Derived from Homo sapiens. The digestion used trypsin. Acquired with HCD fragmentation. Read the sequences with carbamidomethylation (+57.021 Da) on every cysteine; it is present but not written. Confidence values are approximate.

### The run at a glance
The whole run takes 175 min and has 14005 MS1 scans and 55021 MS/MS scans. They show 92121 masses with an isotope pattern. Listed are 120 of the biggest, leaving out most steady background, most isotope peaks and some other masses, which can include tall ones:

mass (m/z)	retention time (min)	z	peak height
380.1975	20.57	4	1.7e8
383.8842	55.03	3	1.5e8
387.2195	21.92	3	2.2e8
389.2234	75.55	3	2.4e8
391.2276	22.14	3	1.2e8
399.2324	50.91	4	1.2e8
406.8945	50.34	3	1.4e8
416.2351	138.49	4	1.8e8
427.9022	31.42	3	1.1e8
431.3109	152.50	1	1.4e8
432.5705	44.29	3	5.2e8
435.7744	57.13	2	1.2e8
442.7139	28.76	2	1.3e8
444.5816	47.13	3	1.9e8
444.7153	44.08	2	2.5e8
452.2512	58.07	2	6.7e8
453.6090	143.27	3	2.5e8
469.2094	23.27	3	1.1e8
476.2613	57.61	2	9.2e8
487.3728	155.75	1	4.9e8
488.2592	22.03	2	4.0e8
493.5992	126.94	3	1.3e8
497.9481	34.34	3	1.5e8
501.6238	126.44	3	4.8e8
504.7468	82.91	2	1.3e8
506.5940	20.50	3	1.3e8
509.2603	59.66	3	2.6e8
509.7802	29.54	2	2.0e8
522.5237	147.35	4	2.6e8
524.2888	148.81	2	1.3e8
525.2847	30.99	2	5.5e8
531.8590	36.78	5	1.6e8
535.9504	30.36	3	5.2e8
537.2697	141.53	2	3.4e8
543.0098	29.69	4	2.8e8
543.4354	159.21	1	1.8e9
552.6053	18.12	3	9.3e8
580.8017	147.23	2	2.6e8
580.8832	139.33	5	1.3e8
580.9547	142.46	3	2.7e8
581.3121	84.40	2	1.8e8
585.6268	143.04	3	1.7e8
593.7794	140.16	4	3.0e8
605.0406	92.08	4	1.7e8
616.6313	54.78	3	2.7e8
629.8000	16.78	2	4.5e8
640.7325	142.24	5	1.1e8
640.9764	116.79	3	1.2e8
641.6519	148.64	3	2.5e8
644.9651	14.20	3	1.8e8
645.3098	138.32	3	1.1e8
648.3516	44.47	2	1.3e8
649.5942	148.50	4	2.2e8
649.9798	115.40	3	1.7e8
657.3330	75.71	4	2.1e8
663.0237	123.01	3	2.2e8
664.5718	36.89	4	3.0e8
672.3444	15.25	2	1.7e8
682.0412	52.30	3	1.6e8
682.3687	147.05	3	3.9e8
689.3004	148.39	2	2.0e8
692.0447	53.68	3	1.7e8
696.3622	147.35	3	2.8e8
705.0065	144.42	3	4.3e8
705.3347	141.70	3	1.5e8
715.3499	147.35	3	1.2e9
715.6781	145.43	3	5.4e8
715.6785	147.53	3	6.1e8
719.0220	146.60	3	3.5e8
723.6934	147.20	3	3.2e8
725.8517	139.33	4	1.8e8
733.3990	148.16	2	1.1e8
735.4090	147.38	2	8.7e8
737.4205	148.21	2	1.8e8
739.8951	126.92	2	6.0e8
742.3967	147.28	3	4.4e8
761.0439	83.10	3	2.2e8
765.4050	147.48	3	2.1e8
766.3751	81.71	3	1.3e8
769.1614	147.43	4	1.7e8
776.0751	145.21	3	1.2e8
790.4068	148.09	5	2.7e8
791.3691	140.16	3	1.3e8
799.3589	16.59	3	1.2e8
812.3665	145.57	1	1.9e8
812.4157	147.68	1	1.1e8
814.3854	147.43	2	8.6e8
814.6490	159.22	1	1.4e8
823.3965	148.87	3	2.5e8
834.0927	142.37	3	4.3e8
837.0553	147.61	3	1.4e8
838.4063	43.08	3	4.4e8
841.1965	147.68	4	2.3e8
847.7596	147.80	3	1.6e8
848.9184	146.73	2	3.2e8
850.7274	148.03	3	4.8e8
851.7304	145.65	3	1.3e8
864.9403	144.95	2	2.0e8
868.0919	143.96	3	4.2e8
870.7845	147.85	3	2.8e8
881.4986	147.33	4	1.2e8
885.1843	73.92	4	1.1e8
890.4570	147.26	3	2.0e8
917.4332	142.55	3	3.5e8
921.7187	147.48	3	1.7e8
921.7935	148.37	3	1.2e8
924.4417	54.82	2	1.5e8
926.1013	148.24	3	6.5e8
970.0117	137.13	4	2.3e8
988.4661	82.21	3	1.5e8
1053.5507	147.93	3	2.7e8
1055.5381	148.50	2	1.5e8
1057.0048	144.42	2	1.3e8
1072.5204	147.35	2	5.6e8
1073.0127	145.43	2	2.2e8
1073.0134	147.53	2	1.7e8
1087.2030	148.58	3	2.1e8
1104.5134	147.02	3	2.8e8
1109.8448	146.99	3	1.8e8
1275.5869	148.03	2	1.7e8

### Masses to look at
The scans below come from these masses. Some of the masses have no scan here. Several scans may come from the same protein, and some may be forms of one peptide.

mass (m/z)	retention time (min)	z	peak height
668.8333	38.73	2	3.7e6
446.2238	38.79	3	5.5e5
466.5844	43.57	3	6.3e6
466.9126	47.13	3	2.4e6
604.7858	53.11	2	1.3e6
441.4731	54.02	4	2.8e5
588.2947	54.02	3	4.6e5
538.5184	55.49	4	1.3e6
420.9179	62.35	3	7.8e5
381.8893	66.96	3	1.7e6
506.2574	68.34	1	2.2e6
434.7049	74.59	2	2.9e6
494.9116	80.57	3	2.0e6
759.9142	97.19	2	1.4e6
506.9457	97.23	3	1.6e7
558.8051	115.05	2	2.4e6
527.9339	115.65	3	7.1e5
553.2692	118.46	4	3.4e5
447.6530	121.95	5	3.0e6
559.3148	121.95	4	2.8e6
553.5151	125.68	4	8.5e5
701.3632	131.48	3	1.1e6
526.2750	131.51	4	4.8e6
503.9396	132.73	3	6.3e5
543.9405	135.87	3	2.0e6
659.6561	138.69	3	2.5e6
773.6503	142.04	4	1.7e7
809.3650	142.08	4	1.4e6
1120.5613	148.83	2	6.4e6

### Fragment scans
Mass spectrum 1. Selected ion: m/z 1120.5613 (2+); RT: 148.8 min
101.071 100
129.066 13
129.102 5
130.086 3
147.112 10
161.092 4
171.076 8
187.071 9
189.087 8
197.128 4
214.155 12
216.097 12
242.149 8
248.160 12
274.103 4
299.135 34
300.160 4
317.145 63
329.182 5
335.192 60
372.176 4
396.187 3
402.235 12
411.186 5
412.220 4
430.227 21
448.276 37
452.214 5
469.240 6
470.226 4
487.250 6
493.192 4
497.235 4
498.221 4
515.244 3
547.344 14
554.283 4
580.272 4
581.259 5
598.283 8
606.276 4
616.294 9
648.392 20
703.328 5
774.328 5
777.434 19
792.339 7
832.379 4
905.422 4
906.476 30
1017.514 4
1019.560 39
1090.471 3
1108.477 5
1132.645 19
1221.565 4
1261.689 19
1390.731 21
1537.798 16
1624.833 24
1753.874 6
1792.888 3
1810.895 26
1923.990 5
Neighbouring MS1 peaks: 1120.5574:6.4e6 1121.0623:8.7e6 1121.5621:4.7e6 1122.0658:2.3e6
Annotation: 101.071 imm(Q); 129.102 y1-H2O; 130.086 y1-NH3; 147.112 y1; 161.092 a2; 171.076 b2-H2O; 187.071 int(GE); 189.087 b2; 214.155 int(QI-CO); 216.097 int(SQ); 242.149 int(QI); 248.160 y2; 274.103 int(GES); 299.135 b3-H2O; 317.145 b3; 329.182 int(SQI); 335.192 y3; 372.176 int(EEI); 402.235 a4; 412.220 b4-H2O; 430.227 b4; 448.276 y4; 469.240 b5-H2O; 470.226 b5-NH3; 487.250 b5; 493.192 int(ESFE); 547.344 y5; 598.283 b6-H2O; 616.294 b6; 648.392 y6; 703.328 b7; 777.434 y7; 832.379 b8-H2O; 906.476 y8; 1017.514 y18-H2O++; 1019.560 y9; 1090.471 b10-H2O; 1108.477 b10; 1132.645 y10; 1221.565 b11; 1261.689 y11; 1390.731 y12; 1537.798 y13; 1624.833 y14; 1753.874 y15; 1792.888 y16-H2O; 1810.895 y16; 1923.990 y17
Putative peptide: TSQIGESFEEILEETVISTK
Estimated probability: 0.99
Protein: Alpha-internexin (INA, Q16352)

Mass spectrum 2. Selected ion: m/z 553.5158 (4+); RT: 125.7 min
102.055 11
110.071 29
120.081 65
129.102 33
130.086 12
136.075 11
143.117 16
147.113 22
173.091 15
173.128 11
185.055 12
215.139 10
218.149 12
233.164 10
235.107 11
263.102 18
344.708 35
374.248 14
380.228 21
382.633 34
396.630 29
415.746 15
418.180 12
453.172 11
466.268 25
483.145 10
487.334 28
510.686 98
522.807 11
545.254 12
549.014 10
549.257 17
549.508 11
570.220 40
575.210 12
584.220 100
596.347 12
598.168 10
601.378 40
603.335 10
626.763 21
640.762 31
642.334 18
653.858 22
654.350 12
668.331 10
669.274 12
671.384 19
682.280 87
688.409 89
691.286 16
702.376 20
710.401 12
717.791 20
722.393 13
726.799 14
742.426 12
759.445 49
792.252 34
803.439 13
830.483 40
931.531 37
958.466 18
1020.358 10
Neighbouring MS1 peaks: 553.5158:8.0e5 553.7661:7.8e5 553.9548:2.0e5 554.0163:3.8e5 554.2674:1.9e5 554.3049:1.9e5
Annotation: 110.071 imm(H); 120.081 imm(F); 129.102 y1-H2O; 130.086 y1-NH3; 147.113 y1; 173.091 int(TA); 215.139 int(IT); 218.149 y2; 235.107 int(DF-CO); 263.102 int(DF); 344.708 y6++; 374.248 y3; 380.228 y7++; 396.630 b7++; 415.746 y8++; 453.172 b8++; 466.268 y9++; 483.145 b4; 487.334 y4; 510.686 b9++; 522.807 y10++; 549.014 precursor-H2O++++; 549.257 precursor-NH3++++; 549.508 precursor-NH3++++ isotope; 575.210 b10-H2O++; 584.220 b10++; 596.347 y11++; 598.168 b5; 601.378 y5; 640.762 b11++; 653.858 y12++; 671.384 y6-NH3; 682.280 b12-H2O++; 688.409 y6; 691.286 b12++; 710.401 y13++; 726.799 b13++; 742.426 y7-NH3; 759.445 y7; 792.252 b7; 830.483 y8; 931.531 y9; 1020.358 b9
Putative peptide: DDDHN[Deamidated]GHIDFITAASNLRAK
Estimated probability: 0.95
Protein: Ubiquitin-like modifier-activating enzyme 6 (UBA6, A0AVT1)

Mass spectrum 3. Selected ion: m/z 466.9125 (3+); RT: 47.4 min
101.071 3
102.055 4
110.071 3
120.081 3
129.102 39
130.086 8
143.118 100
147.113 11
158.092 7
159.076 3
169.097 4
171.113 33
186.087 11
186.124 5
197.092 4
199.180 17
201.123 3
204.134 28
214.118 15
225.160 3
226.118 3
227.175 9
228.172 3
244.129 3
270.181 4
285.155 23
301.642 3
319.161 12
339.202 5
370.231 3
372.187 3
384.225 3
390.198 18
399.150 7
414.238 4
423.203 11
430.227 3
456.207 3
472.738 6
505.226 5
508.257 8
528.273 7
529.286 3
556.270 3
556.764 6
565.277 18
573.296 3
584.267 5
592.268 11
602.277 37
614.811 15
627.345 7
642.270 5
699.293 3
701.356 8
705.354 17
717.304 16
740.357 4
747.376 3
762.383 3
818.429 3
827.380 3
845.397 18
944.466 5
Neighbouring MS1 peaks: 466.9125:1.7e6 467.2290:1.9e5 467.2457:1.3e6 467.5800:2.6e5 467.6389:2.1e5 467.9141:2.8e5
Annotation: 129.102 y1-H2O; 130.086 y1-NH3; 143.118 a2; 147.113 y1; 158.092 int(NA-CO); 171.113 b2; 186.087 int(NA); 186.124 y2-H2O; 204.134 y2; 214.118 int(VN); 228.172 int(VK); 244.129 int(KD); 270.181 b3; 285.155 int(VNA); 301.642 y6++; 319.161 y3; 372.187 y4-H2O; 384.225 b4; 390.198 y4; 399.150 int(DPDA); 414.238 int(AVKD); 423.203 y8++; 456.207 int(KDPD); 472.738 y9++; 505.226 y5; 508.257 y10++; 556.270 y11-H2O++; 556.764 y11-NH3++; 565.277 y11++; 584.267 y6-H2O; 602.277 y6; 614.811 y12++; 699.293 y7-H2O; 717.304 y7; 845.397 y8; 944.466 y9
Putative peptide: GIVNAVKDPDAN[Deamidated]GK
Estimated probability: 0.99
Protein: NADH dehydrogenase [ubiquinone] 1 alpha subcomplex subunit 9, mitochondrial (NDUFA9, Q16795)

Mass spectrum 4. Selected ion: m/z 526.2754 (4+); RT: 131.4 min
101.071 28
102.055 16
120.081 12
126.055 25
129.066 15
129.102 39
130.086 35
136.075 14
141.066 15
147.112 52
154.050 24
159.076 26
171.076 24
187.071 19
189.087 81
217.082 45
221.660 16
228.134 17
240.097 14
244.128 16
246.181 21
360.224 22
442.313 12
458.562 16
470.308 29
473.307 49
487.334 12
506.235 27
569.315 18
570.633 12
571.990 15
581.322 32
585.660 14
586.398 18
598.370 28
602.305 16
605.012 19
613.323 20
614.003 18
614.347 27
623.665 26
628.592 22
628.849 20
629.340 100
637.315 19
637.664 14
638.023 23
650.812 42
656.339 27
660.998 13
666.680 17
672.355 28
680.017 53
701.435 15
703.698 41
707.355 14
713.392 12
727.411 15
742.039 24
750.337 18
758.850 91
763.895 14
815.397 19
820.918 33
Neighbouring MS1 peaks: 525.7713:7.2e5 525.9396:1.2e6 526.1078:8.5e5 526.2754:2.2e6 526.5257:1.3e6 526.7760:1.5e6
Annotation: 101.071 imm(Q); 102.055 imm(E); 129.102 y1-H2O; 130.086 y1-NH3; 136.075 imm(Y); 147.112 y1; 189.087 a2; 217.082 b2; 246.181 y2; 360.224 y3; 473.307 y4; 506.235 b12+++; 585.660 y14+++; 629.340 y15+++; 637.315 b10++; 672.355 y16+++; 750.337 b12-NH3++; 758.850 b12++; 815.397 b13++
Putative peptide: SEMARHLREYQDLLNVK
Estimated probability: 0.99
Protein: Alpha-internexin (INA, Q16352)

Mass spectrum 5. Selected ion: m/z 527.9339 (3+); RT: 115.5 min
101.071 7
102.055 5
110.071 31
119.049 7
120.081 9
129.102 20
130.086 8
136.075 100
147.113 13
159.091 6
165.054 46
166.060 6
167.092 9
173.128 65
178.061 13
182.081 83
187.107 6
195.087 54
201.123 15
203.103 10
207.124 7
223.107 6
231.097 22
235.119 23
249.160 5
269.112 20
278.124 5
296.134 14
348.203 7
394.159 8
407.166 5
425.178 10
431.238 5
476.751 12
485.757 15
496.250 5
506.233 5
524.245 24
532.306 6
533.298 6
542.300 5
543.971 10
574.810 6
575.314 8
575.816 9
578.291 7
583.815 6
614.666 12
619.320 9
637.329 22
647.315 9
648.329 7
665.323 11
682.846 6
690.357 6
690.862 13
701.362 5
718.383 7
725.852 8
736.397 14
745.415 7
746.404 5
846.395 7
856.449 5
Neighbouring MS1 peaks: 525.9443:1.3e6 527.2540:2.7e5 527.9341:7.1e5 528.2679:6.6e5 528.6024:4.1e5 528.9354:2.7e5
Annotation: 102.055 imm(E); 110.071 imm(H); 136.075 imm(Y); 167.092 a2; 182.081 y1; 195.087 b2; 203.103 int(TE-CO); 207.124 int(PH-CO); 231.097 int(TE); 235.119 int(PH); 269.112 y2; 278.124 b3-H2O; 296.134 b3; 348.203 int(PHL); 407.166 b4-H2O; 425.178 b4; 476.751 b9-H2O++; 485.757 b9++; 496.250 a5; 506.233 b5-H2O; 524.245 b5; 533.298 b10-H2O++; 542.300 b10++; 578.291 int(PHLTE); 583.815 b11-H2O++; 619.320 b6-H2O; 637.329 b6; 665.323 int(PHLTES); 718.383 b7-H2O; 736.397 b7; 846.395 y7
Putative peptide: GHTEVIVPHLTESY
Estimated probability: 0.99
Protein: Ubiquitin-like modifier-activating enzyme 6 (UBA6, A0AVT1)

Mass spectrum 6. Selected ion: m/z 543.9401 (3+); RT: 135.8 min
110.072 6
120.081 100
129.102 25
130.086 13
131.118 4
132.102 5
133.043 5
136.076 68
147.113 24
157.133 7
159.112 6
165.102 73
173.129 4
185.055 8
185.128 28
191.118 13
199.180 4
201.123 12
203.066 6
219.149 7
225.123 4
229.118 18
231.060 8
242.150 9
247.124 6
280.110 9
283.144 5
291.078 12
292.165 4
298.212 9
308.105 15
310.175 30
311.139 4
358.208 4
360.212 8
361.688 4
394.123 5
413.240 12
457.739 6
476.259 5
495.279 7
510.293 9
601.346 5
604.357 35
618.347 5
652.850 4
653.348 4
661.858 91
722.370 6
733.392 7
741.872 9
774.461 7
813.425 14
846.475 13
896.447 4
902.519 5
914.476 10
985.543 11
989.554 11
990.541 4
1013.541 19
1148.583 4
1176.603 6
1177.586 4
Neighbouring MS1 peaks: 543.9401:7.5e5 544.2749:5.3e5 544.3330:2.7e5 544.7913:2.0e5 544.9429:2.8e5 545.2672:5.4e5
Annotation: 120.081 imm(F); 129.102 y1-H2O; 130.086 y1-NH3; 133.043 imm(C(cam)); 136.076 imm(Y); 147.113 y1; 173.129 int(TV-CO); 201.123 int(TV); 280.110 a2; 292.165 y2-H2O; 308.105 b2; 310.175 y2; 361.688 y6++; 510.293 y4; 601.346 int(PLRSF); 652.850 y11-H2O++; 653.348 y11-NH3++; 661.858 y11++; 722.370 y6; 741.872 y12++
Putative peptide: FCPLRSFPDTVYK
Estimated probability: 0.99
Protein: Dihydropyrimidinase-related protein 5 (DPYSL5, Q9BPU6)

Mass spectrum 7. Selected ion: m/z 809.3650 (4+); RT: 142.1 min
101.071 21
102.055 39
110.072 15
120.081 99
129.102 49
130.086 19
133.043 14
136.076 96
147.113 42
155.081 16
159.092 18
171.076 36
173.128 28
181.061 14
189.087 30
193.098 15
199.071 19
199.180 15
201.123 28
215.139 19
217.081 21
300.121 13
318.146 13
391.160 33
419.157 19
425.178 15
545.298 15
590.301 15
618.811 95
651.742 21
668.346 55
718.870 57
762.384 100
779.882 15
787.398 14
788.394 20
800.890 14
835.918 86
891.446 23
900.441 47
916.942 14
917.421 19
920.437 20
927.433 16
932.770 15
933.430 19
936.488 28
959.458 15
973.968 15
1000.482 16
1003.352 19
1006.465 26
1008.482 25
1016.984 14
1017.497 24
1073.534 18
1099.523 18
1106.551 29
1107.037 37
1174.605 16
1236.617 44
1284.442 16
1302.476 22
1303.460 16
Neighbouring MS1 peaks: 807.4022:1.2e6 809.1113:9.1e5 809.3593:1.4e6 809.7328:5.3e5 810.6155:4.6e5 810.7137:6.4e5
Annotation: 102.055 a1; 110.072 imm(H); 120.081 imm(F); 129.102 y1-H2O; 130.086 y1-NH3; 133.043 imm(C(cam)); 136.076 imm(Y); 147.113 y1; 159.092 imm(W); 173.128 int(SL-CO); 189.087 a2; 199.071 b2-H2O; 201.123 int(SL); 217.081 b2; 300.121 int(PDS); 318.146 y3-NH3; 419.157 b4-H2O; 425.178 int(TGHE); 590.301 y11++; 618.811 y12++; 651.742 b12-H2O++; 668.346 y13++; 718.870 y14++; 762.384 y15++; 835.918 y16++; 891.446 y17-H2O++; 900.441 y17++; 932.770 y26+++; 936.488 y9; 1003.352 b9-H2O; 1106.551 y21++; 1236.617 y12; 1302.476 b12-H2O
Putative peptide: ESGYCTGHEPDSLEFSTVGGWVSTRASGMK at M+2
Estimated probability: 0.90
Protein: Alkyldihydroxyacetonephosphate synthase, peroxisomal (AGPS, O00116)

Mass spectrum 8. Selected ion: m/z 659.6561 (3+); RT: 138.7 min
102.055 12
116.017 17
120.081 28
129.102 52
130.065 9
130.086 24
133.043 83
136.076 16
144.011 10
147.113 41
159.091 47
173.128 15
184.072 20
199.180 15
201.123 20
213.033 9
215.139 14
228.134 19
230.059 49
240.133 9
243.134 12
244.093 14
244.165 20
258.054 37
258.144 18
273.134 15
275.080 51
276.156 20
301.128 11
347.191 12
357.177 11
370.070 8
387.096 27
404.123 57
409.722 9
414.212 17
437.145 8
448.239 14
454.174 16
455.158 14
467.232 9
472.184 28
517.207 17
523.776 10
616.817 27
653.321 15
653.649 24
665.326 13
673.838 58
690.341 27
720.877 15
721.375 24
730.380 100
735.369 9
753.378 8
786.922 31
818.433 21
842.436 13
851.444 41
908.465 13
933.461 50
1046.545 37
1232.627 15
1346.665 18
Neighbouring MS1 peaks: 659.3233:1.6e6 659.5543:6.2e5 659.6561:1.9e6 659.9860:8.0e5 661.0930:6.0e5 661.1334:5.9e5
Annotation: no assignments
Putative peptide: no reliable match

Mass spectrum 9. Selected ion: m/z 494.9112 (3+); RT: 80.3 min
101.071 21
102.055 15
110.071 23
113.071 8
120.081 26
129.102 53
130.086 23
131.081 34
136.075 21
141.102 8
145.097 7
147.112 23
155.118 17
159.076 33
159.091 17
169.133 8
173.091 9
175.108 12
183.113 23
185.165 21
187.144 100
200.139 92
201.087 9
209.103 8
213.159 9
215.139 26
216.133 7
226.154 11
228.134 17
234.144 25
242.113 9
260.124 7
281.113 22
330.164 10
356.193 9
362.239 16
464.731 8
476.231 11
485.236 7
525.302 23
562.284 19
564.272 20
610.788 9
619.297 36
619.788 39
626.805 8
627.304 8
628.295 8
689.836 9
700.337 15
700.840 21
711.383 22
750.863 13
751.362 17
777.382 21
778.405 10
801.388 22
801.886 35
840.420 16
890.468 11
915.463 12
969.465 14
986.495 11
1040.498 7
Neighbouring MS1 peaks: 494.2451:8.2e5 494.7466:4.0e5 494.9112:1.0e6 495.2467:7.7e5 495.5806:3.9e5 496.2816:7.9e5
Annotation: 101.071 imm(Q); 102.055 imm(E); 129.102 y1-H2O; 130.086 y1-NH3; 136.075 imm(Y); 147.112 y1; 159.091 imm(W); 200.139 a2; 216.133 y2-H2O; 228.134 b2; 234.144 y2; 356.193 b3; 362.239 y3; 476.231 y7-H2O++; 485.236 y7++; 525.302 y4; 564.272 y9++; 619.297 y10-H2O++; 619.788 y10-NH3++; 628.295 y10++; 711.383 y5; 840.420 y6; 969.465 y7; 1040.498 y8
Putative peptide: NLQSAEEWYKSK
Estimated probability: 0.99
Protein: Alpha-internexin (INA, Q16352)
Probable co-eluting peptide: TGTITTFEHAHNMRVMK, 4+, precursor 494.25. Ions: 159.076 b2; 260.124 b3; 778.405 y6; 915.463 y7; 986.495 y8

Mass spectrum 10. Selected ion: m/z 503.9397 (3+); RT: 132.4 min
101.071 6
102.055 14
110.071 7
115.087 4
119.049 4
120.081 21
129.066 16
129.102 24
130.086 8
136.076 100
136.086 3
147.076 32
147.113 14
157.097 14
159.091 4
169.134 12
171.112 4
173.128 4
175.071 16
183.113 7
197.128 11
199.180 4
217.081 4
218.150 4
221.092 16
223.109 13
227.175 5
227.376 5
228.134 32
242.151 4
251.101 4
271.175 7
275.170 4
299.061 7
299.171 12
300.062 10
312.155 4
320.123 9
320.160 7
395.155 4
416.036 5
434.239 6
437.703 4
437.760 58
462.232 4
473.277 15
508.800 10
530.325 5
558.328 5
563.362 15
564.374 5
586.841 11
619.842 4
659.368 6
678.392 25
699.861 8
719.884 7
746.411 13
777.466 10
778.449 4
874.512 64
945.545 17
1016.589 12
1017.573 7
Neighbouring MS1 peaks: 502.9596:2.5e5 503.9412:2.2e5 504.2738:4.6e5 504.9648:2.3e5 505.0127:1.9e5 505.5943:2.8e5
Annotation: 120.081 imm(F); 129.102 y1-H2O; 130.086 y1-NH3; 136.076 imm(Y); 147.076 a2; 147.113 y1; 157.097 int(GV); 169.134 int(PV-CO); 171.112 int(VA); 175.071 b2; 197.128 int(PV); 221.092 int(YG); 223.109 int(SY-CO); 228.134 int(GVA); 242.151 int(VAA); 251.101 int(SY); 299.171 int(GVAA); 312.155 int(PVD); 320.123 b3-H2O; 320.160 int(YGV); 395.155 b4; 437.760 y7++; 473.277 y8++; 508.800 y9++; 558.328 y10++; 563.362 y4; 586.841 y11++; 659.368 y12-H2O++; 678.392 y5; 777.466 y6; 874.512 y7; 945.545 y8; 1016.589 y9
Putative peptide: SSYGVAAPVDFLRK
Estimated probability: 0.99
Protein: Membrane-associated phosphatidylinositol transfer protein 1 (PITPNM1, O00562)

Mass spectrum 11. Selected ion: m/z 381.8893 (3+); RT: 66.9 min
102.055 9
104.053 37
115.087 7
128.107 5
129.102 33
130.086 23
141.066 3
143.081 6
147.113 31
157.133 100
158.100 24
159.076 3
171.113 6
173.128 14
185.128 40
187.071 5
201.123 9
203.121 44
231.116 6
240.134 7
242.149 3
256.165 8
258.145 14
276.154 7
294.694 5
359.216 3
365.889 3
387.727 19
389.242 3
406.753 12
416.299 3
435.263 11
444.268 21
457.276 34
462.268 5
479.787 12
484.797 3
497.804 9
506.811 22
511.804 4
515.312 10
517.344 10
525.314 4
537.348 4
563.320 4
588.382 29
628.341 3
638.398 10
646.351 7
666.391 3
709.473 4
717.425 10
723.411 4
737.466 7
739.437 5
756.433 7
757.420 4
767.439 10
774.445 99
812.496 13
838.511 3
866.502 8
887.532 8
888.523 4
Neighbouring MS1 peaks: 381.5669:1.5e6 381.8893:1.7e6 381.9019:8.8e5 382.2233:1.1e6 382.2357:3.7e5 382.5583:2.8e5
Annotation: 102.055 imm(E); 104.053 imm(M); 129.102 y1-H2O; 130.086 y1-NH3; 147.113 y1; 203.121 a2; 231.116 b2; 258.145 y2-H2O; 276.154 y2; 389.242 y3; 406.753 y7++; 457.276 y8++; 497.804 y9-H2O++; 506.811 y9++; 537.348 int(PRGII); 666.391 int(PRGIIE); 812.496 y7
Putative peptide: MVTPRGIIEK
Estimated probability: 0.99
Protein: Alkyldihydroxyacetonephosphate synthase, peroxisomal (AGPS, O00116)
Probable co-eluting peptide: LAAIGEATRLK, 3+, precursor 381.57. Ions: 185.128 b2; 256.165 b3; 416.299 y3; 517.344 y4; 588.382 y5; 717.425 y6; 774.445 y7; 887.532 y8

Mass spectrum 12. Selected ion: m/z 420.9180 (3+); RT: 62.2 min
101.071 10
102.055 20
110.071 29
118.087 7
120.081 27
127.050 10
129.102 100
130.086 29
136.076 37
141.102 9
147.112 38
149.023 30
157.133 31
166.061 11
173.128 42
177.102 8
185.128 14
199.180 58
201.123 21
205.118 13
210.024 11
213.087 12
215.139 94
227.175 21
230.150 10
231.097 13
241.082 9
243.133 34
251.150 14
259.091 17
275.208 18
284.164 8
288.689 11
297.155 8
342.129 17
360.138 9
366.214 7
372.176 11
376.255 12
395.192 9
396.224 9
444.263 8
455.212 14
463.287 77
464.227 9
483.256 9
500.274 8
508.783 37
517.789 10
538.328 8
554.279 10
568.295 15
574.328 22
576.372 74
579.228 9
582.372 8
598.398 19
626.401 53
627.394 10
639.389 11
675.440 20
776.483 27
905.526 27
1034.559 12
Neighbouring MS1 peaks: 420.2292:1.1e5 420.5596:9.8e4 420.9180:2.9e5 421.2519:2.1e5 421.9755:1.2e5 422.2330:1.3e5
Annotation: 102.055 imm(E); 129.102 y1-H2O; 130.086 y1-NH3; 147.112 y1; 199.180 a2; 227.175 b2; 275.208 y2; 288.689 y5++; 342.129 int(EET-H2O); 360.138 int(EET); 372.176 int(LEE); 376.255 y3; 444.263 y8-H2O++; 463.287 y4; 508.783 y9-H2O++; 517.789 y9++; 568.295 b5-H2O; 574.328 y10++; 576.372 y5; 675.440 y6; 776.483 y7; 905.526 y8; 1034.559 y9
Putative peptide: ILEETVISTKK
Estimated probability: 0.99
Protein: Alpha-internexin (INA, Q16352)

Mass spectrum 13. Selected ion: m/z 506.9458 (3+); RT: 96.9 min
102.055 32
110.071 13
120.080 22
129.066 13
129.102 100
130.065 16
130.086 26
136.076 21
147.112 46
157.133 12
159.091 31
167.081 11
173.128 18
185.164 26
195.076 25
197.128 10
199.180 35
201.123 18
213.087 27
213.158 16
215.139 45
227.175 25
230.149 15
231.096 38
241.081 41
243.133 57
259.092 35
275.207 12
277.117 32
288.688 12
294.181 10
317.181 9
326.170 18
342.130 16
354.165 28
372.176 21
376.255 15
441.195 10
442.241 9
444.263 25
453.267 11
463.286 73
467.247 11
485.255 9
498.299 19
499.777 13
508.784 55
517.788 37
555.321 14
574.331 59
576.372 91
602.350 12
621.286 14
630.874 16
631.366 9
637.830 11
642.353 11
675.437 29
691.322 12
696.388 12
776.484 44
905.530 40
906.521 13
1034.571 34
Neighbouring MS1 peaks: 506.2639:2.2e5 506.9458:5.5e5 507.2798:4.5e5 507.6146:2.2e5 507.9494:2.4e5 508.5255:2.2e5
Compared with scan 12, this peptide measures about 258.08 Da heavier. Shared peaks include scan 12's y5, y5++, y6, y7, y8, y9, y9++ and y10++. Shifted by that mass: that scan's b2 to 485.255 (b4 here).
Annotation: 102.055 a1; 129.102 y1-H2O; 130.086 y1-NH3; 147.112 y1; 173.128 int(TV-CO); 185.164 int(VI-CO); 199.180 int(IL-CO); 201.123 int(TV); 213.158 int(VI); 215.139 int(EI-CO); 227.175 int(IL); 230.149 int(TK); 231.096 a2; 241.081 b2-H2O; 243.133 int(EI); 259.092 b2; 275.207 y2; 288.688 y5++; 317.181 int(STK); 354.165 b3-H2O; 372.176 b3; 376.255 y3; 444.263 y8-H2O++; 453.267 y8++; 463.286 y4; 467.247 b4-H2O; 485.255 b4; 508.784 y9-H2O++; 517.788 y9++; 574.331 y10++; 576.372 y5; 630.874 y11++; 675.437 y6; 776.484 y7; 905.530 y8; 1034.571 y9
Putative peptide: EEILEETVISTKK
Estimated probability: 0.99
Protein: Alpha-internexin (INA, Q16352)

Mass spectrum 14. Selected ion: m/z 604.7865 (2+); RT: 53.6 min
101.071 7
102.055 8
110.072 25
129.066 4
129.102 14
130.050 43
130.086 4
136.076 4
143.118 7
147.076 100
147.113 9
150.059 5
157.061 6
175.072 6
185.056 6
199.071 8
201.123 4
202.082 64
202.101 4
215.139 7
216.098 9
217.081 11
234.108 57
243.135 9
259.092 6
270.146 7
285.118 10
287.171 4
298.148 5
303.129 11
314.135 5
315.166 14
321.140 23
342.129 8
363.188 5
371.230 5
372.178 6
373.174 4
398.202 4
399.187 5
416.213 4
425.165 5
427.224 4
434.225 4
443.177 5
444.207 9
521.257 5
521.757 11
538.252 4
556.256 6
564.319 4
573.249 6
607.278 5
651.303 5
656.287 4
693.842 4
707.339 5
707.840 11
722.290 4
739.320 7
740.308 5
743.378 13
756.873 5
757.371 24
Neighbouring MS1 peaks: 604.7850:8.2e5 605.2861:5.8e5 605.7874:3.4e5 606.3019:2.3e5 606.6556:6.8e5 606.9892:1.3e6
Annotation: 101.071 imm(Q); 102.055 imm(E); 129.066 y1-H2O; 130.050 y1-NH3; 147.076 y1; 157.061 int(SS-H2O); 175.072 int(SS); 185.056 b2-NH3; 201.123 int(IS); 202.082 b2; 215.139 int(TI); 216.098 y2-H2O; 217.081 y2-NH3; 234.108 y2; 243.135 int(IE); 259.092 int(EE); 287.171 a3; 303.129 y3-H2O; 315.166 b3; 321.140 y3; 372.178 int(IEE); 416.213 y4-H2O; 434.225 y4; 444.207 b4; 573.249 b5; 656.287 b6-H2O
Putative peptide: SNIEETTISSQ
Estimated probability: 0.99
Protein: Alpha-internexin (INA, Q16352)

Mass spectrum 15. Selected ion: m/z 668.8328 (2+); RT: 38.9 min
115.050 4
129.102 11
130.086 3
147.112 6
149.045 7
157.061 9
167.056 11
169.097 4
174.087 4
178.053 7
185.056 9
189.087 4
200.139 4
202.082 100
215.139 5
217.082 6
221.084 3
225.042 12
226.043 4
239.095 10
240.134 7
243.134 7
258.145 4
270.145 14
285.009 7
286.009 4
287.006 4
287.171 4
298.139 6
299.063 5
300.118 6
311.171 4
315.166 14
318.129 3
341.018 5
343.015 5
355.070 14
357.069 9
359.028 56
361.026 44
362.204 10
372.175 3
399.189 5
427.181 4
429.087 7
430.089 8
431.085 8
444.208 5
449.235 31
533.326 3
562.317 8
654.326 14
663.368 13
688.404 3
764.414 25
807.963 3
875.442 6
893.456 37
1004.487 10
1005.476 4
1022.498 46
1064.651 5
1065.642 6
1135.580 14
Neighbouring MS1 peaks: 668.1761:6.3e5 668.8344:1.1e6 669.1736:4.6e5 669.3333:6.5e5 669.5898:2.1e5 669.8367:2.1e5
Against scan 14, the neutral mass is about 128.09 Da heavier. Recurring here: scan 14's b2, b3 and b4. Shifted by that mass: scan 14's y2 to 362.204 (y3 here), y3 to 449.235 (y4 here), y4 to 562.317 (y5 here).
Annotation: 129.102 y1-H2O; 130.086 y1-NH3; 147.112 y1; 174.087 a2; 185.056 b2-NH3; 202.082 b2; 215.139 int(TI); 243.134 int(IE); 258.145 y2-NH3; 287.171 a3; 298.139 b3-NH3; 315.166 b3; 362.204 y3; 372.175 int(IEE); 427.181 b4-NH3; 444.208 b4; 449.235 y4; 562.317 y5; 663.368 y6; 764.414 y7; 875.442 y8-H2O; 893.456 y8; 1004.487 y9-H2O; 1005.476 y9-NH3; 1022.498 y9; 1135.580 y10
Putative peptide: SNIEETTISSQK
Estimated probability: 0.99
Protein: Alpha-internexin (INA, Q16352)

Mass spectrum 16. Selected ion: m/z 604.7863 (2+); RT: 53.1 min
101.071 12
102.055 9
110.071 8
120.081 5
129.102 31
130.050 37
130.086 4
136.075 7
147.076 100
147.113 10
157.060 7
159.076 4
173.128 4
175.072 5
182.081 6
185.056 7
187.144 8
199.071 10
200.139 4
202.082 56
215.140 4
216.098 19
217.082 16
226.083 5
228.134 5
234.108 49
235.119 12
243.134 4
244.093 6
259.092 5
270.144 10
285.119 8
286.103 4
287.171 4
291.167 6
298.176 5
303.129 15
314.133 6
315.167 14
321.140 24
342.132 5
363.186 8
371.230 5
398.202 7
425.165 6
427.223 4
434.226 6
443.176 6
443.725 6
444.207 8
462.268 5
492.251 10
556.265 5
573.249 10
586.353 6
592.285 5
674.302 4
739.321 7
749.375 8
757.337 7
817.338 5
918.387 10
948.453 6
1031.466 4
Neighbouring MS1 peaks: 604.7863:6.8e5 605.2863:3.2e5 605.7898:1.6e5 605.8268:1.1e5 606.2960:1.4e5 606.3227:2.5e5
The same precursor as scan 14. Shared peaks include scan 14's b2, b3, b4, b5, y1, y2, y3 and y4.
Annotation: 101.071 imm(Q); 102.055 imm(E); 130.050 y1-NH3; 147.076 y1; 157.060 int(SS-H2O); 175.072 int(SS); 185.056 b2-NH3; 187.144 int(TI-CO); 200.139 int(NI-CO); 202.082 b2; 215.140 int(TI); 216.098 y2-H2O; 217.082 y2-NH3; 228.134 int(NI); 234.108 y2; 243.134 int(IE); 259.092 int(EE); 287.171 a3; 303.129 y3-H2O; 315.167 b3; 321.140 y3; 434.226 y4; 444.207 b4; 573.249 b5; 674.302 b6; 757.337 b7-H2O
Putative peptide: SNIEETTISSQ
Estimated probability: 0.99
Protein: Alpha-internexin (INA, Q16352)

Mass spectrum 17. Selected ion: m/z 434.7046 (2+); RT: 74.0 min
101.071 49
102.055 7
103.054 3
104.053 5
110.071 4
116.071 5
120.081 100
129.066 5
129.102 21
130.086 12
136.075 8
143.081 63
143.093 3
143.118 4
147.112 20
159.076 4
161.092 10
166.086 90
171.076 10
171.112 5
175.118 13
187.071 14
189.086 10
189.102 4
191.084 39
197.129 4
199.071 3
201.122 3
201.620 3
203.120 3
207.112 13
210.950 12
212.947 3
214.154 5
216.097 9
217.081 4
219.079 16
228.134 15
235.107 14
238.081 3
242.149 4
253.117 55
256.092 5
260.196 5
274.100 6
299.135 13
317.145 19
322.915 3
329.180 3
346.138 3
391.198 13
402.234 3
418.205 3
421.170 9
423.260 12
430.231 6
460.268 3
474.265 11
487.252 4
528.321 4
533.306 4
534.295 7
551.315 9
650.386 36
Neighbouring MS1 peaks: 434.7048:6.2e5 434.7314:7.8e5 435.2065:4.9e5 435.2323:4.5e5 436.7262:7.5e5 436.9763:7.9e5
Relative to scan 1, this peptide measures about 1371.71 Da lighter. Recurring here: scan 1's b2, b3, b4 and b5. Moved by the same mass: that scan's y13 to 166.086 (y1 here), y14 to 253.117 (y2 here).
Annotation: 101.071 imm(Q); 102.055 imm(E); 120.081 imm(F); 161.092 a2; 166.086 y1; 171.076 b2-H2O; 189.086 b2; 235.107 y2-H2O; 253.117 y2; 299.135 b3-H2O; 317.145 b3; 329.180 int(SQI); 402.234 a4; 421.170 y4-H2O; 430.231 b4; 487.252 b5
Putative peptide: TSQIGESF
Estimated probability: 0.99
Protein: Alpha-internexin (INA, Q16352)

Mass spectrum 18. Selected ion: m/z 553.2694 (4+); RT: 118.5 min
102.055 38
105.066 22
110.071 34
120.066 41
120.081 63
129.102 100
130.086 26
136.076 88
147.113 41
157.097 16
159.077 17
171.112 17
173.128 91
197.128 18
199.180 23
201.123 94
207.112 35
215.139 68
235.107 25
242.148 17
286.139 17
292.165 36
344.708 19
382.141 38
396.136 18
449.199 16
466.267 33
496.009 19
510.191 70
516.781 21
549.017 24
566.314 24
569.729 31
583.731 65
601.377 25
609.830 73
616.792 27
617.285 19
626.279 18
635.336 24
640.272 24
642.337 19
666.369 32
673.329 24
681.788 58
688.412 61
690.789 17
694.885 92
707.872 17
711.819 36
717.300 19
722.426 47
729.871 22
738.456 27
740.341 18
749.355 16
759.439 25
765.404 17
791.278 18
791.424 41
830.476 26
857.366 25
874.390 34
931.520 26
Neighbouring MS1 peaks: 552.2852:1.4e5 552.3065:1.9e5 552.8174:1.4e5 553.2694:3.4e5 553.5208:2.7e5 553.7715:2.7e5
Compared with scan 2, the neutral mass is about 0.99 Da lighter. Shared peaks include that scan's y1, y5, y6, y6++, y7, y8, y9 and y9++. Shifted by that mass, divided by the ion's charge: that scan's b7 to 791.278, b7++ to 396.136, b9++ to 510.191, b10++ to 583.731, b11++ to 640.272.
Annotation: 110.071 imm(H); 120.081 imm(F); 129.102 y1-H2O; 130.086 y1-NH3; 147.113 y1; 201.123 y2-NH3; 344.708 y6++; 396.136 b7++; 466.267 y9++; 510.191 b9++; 549.017 precursor-NH3++++; 583.731 b10++; 601.377 y5; 640.272 b11++; 681.788 b12-H2O++; 688.412 y6; 690.789 b12++; 717.300 b13-H2O++; 759.439 y7; 791.278 b7; 830.476 y8; 931.520 y9
Putative peptide: DDDHNGHIDFITAASNLRAK
Estimated probability: 0.90
Protein: Ubiquitin-like modifier-activating enzyme 6 (UBA6, A0AVT1)

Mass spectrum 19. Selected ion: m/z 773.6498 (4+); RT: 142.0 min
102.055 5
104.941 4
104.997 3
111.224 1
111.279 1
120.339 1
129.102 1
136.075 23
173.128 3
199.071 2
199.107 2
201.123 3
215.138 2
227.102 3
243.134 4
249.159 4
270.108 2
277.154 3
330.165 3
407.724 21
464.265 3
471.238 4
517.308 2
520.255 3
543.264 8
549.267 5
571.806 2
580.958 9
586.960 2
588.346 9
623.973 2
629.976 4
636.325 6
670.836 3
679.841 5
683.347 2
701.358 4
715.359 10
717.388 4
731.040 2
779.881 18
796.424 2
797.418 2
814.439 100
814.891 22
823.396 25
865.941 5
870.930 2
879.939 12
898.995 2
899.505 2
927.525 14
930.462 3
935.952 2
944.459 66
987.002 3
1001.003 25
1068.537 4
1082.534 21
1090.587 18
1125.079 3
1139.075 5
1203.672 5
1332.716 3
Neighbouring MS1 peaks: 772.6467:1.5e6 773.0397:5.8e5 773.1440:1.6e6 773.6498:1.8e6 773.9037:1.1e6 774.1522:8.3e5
Annotation: no assignments
Putative peptide: none found

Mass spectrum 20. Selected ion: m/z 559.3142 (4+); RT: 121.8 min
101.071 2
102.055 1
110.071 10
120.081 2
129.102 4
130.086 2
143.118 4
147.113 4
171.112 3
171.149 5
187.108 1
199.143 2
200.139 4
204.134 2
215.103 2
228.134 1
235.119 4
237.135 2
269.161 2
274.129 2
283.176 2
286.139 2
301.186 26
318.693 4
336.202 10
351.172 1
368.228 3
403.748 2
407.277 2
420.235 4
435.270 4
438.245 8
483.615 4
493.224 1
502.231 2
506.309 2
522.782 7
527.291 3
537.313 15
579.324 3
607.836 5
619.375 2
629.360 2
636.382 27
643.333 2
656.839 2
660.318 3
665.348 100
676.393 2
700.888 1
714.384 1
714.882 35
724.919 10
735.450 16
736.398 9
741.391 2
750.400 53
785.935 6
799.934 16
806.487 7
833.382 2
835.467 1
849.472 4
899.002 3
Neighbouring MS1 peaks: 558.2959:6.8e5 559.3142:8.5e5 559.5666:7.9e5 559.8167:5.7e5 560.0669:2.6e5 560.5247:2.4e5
Annotation: 110.071 imm(H); 120.081 b2-NH3++; 129.102 y1-H2O; 130.086 y1-NH3; 143.118 int(LG-CO); 147.113 y1; 171.112 int(LG); 171.149 int(VV-CO); 187.108 y2-NH3; 199.143 int(VV); 204.134 y2; 215.103 int(VD); 235.119 int(HP); 237.135 int(VH); 269.161 y5++; 283.176 y3-H2O; 286.139 int(LGD); 301.186 y3; 318.693 y6++; 336.202 int(VVH); 368.228 y7++; 403.748 y8++; 420.235 y4-H2O; 435.270 int(VVVH); 438.245 y4; 522.782 b9++; 527.291 b5; 537.313 y5; 579.324 b10++; 607.836 b11++; 636.382 y6; 656.839 b12-NH3++; 665.348 b12++; 714.882 b13++; 735.450 y7; 741.391 b14-H2O++; 750.400 b14++; 799.934 b15++; 806.487 y8; 849.472 b16++; 899.002 b17++
Putative peptide: VRGVDRTPYLGDVAVVVHPGK
Estimated probability: 0.99
Protein: Dihydropyrimidinase-related protein 5 (DPYSL5, Q9BPU6)

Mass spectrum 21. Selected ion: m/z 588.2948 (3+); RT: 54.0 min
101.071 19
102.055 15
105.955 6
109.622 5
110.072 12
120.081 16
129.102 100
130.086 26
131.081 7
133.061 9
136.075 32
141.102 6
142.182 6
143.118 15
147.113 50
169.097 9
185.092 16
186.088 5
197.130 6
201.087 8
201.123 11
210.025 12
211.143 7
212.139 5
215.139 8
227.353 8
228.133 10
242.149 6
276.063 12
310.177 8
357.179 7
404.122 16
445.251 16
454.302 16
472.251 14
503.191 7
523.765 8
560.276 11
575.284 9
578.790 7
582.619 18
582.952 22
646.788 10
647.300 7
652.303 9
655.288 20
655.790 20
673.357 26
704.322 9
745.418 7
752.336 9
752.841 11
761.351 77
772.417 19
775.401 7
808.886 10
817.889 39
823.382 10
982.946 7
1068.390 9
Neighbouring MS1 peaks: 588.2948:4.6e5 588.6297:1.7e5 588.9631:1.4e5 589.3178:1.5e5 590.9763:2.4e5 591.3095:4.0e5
Annotation: 101.071 imm(Q); 120.081 imm(F); 129.102 y1-H2O; 130.086 y1-NH3; 147.113 y1; 454.302 y4; 575.284 b9++; 582.619 precursor-NH3+++; 582.952 precursor-NH3+++ isotope; 646.788 b10-NH3++; 655.288 b10++; 655.790 b10++ isotope; 704.322 y11++; 752.336 b12++; 752.841 y12-NH3++; 761.351 y12++; 808.886 b13++; 817.889 y13++
Putative peptide: KINDFCRSQCPPIK
Estimated probability: 0.99
Protein: Ubiquitin-like modifier-activating enzyme 6 (UBA6, A0AVT1)

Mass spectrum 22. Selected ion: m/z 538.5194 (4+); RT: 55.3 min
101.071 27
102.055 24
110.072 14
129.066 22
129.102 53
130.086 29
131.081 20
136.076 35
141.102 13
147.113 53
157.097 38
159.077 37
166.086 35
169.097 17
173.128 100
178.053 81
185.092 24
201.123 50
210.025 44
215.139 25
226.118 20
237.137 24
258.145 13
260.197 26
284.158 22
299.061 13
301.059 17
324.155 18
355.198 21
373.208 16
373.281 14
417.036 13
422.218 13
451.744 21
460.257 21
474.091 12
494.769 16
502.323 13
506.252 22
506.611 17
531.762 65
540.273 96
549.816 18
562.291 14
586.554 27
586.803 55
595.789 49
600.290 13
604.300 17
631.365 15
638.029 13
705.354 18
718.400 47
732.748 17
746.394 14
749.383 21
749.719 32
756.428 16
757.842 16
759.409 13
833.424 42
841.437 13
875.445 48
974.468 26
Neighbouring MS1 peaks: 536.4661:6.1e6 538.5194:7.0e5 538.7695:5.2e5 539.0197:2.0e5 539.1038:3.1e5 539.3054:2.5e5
Annotation: 101.071 imm(Q); 102.055 imm(E); 129.102 y1-H2O; 130.086 y1-NH3; 136.076 imm(Y); 147.113 y1; 260.197 y2; 373.281 y3; 451.744 b8++; 502.323 y4; 531.762 b9++; 595.789 b10++; 631.365 y5; 718.400 y6; 746.394 b6; 833.424 y7
Putative peptide: YSRKPNVGCQQDSEELLK
Estimated probability: 0.99
Protein: Ubiquitin-like modifier-activating enzyme 6 (UBA6, A0AVT1)

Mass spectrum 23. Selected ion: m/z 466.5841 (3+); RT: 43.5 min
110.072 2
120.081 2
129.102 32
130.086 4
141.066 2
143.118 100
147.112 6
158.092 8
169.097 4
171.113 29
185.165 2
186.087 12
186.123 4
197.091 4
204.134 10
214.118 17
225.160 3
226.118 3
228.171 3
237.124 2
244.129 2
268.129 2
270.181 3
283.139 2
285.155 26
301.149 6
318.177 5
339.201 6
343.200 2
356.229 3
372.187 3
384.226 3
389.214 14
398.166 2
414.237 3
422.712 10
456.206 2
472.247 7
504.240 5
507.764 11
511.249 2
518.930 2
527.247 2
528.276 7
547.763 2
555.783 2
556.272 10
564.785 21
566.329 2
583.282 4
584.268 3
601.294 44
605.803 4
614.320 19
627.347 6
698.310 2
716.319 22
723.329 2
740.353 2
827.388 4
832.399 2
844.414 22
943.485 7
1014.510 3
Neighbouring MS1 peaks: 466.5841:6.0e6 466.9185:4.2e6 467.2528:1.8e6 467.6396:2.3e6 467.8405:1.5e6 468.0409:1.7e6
Relative to scan 3, this peptide measures about 0.99 Da lighter. Shared peaks include that scan's b2, b3, b4, y1 and y2. Shifted by that mass, divided by the ion's charge: scan 3's y3 to 318.177, y4 to 389.214, y5 to 504.240, y6 to 601.294, y6++ to 301.149.
Annotation: 129.102 y1-H2O; 130.086 y1-NH3; 143.118 a2; 147.112 y1; 158.092 int(NA-CO); 171.113 b2; 186.087 int(NA); 186.123 y2-H2O; 204.134 y2; 214.118 int(VN); 228.171 int(VK); 244.129 int(KD); 270.181 b3; 285.155 int(VNA); 301.149 y6++; 318.177 y3; 343.200 int(VKD); 356.229 a4; 372.187 y4-NH3; 384.226 b4; 389.214 y4; 398.166 int(PDAN); 414.237 int(AVKD); 422.712 y8++; 456.206 int(KDPD); 472.247 y9++; 504.240 y5; 507.764 y10++; 555.783 y11-H2O++; 556.272 y11-NH3++; 564.785 y11++; 583.282 y6-H2O; 584.268 y6-NH3; 601.294 y6; 605.803 y12-NH3++; 614.320 y12++; 698.310 y7-H2O; 716.319 y7; 827.388 y8-NH3; 844.414 y8; 943.485 y9
Putative peptide: GIVNAVKDPDANGK
Estimated probability: 0.99
Protein: NADH dehydrogenase [ubiquinone] 1 alpha subcomplex subunit 9, mitochondrial (NDUFA9, Q16795)

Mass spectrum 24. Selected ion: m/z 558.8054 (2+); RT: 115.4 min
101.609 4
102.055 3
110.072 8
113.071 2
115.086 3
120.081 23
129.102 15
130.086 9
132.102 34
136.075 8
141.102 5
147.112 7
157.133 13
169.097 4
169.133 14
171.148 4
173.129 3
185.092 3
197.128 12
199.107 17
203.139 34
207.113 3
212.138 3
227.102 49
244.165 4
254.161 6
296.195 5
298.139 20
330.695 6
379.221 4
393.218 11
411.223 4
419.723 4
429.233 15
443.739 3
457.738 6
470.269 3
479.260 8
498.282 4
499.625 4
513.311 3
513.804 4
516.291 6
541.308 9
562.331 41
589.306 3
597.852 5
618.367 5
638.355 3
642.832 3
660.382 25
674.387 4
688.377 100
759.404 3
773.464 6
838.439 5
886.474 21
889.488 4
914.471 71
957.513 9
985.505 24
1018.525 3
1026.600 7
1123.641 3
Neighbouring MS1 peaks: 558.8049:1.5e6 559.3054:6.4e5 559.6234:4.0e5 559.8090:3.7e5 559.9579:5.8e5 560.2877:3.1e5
Annotation: 102.055 imm(E); 120.081 imm(F); 132.102 y1; 171.148 a2; 199.107 int(PE-CO); 203.139 y2; 227.102 int(PE); 298.139 int(PEA); 393.218 b7++; 411.223 y4-H2O; 429.233 y4; 457.738 b8++; 470.269 b4; 513.311 a5; 541.308 b5; 660.382 a6; 688.377 b6; 886.474 a8; 914.471 b8; 957.513 a9; 985.505 b9
Putative peptide: VVRDAFPEAI
Estimated probability: 0.99
Protein: NADH dehydrogenase [ubiquinone] 1 alpha subcomplex subunit 9, mitochondrial (NDUFA9, Q16795)

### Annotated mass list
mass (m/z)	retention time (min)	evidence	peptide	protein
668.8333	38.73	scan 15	SNIEETTISSQK	INA
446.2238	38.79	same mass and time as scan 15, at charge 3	SNIEETTISSQK	INA
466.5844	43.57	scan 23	GIVNAVKDPDANGK	NDUFA9
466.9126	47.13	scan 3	GIVNAVKDPDAN[Deamidated]GK	NDUFA9
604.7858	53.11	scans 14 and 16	SNIEETTISSQ	INA
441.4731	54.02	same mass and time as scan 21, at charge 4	KINDFCRSQCPPIK	UBA6
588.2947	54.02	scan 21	KINDFCRSQCPPIK	UBA6
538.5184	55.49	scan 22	YSRKPNVGCQQDSEELLK	UBA6
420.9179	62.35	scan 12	ILEETVISTKK	INA
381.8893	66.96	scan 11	MVTPRGIIEK	AGPS
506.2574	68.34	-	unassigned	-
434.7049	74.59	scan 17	TSQIGESF	INA
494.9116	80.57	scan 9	NLQSAEEWYKSK	INA
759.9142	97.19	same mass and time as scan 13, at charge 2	EEILEETVISTKK	INA
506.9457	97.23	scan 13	EEILEETVISTKK	INA
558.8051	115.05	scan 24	VVRDAFPEAI	NDUFA9
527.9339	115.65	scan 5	GHTEVIVPHLTESY	UBA6
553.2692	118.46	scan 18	DDDHNGHIDFITAASNLRAK	UBA6
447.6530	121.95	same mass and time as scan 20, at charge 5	VRGVDRTPYLGDVAVVVHPGK	DPYSL5
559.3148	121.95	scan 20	VRGVDRTPYLGDVAVVVHPGK	DPYSL5
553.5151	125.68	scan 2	DDDHN[Deamidated]GHIDFITAASNLRAK	UBA6
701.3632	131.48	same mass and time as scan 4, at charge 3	SEMARHLREYQDLLNVK	INA
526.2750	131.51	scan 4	SEMARHLREYQDLLNVK	INA
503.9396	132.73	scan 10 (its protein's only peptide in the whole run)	SSYGVAAPVDFLRK	PITPNM1 (rests on one peptide)
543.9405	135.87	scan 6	FCPLRSFPDTVYK	DPYSL5
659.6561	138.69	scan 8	unassigned	-
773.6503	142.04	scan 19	unassigned	-
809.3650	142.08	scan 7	ESGYCTGHEPDSLEFSTVGGWVSTRASGMK at M+2	AGPS
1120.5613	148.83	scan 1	TSQIGESFEEILEETVISTK	INA

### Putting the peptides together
- Scans 1, 4, 9, 12, 13, 14, 15, 16 and 17: 8 peptides of Alpha-internexin (INA, Q16352). These scans cover residues 279-290, 370-386, 463-483 and 487-498 of its 499 residues.
- Scans 2, 5, 18, 21 and 22: 4 peptides of Ubiquitin-like modifier-activating enzyme 6 (UBA6, A0AVT1). These scans cover residues 169-182, 339-356, 598-611 and 852-871 of its 1052 residues.
- Scans 3, 23 and 24: 2 peptides of NADH dehydrogenase [ubiquinone] 1 alpha subcomplex subunit 9, mitochondrial (NDUFA9, Q16795). These scans cover residues 190-199 and 248-261 of its 377 residues.
- Scans 6 and 20: 2 peptides of Dihydropyrimidinase-related protein 5 (DPYSL5, Q9BPU6). These scans cover residues 461-473 and 484-504 of its 564 residues.
- Scans 7 and 11: 2 peptides of Alkyldihydroxyacetonephosphate synthase, peroxisomal (AGPS, O00116). These scans cover residues 293-322 and 338-347 of its 658 residues.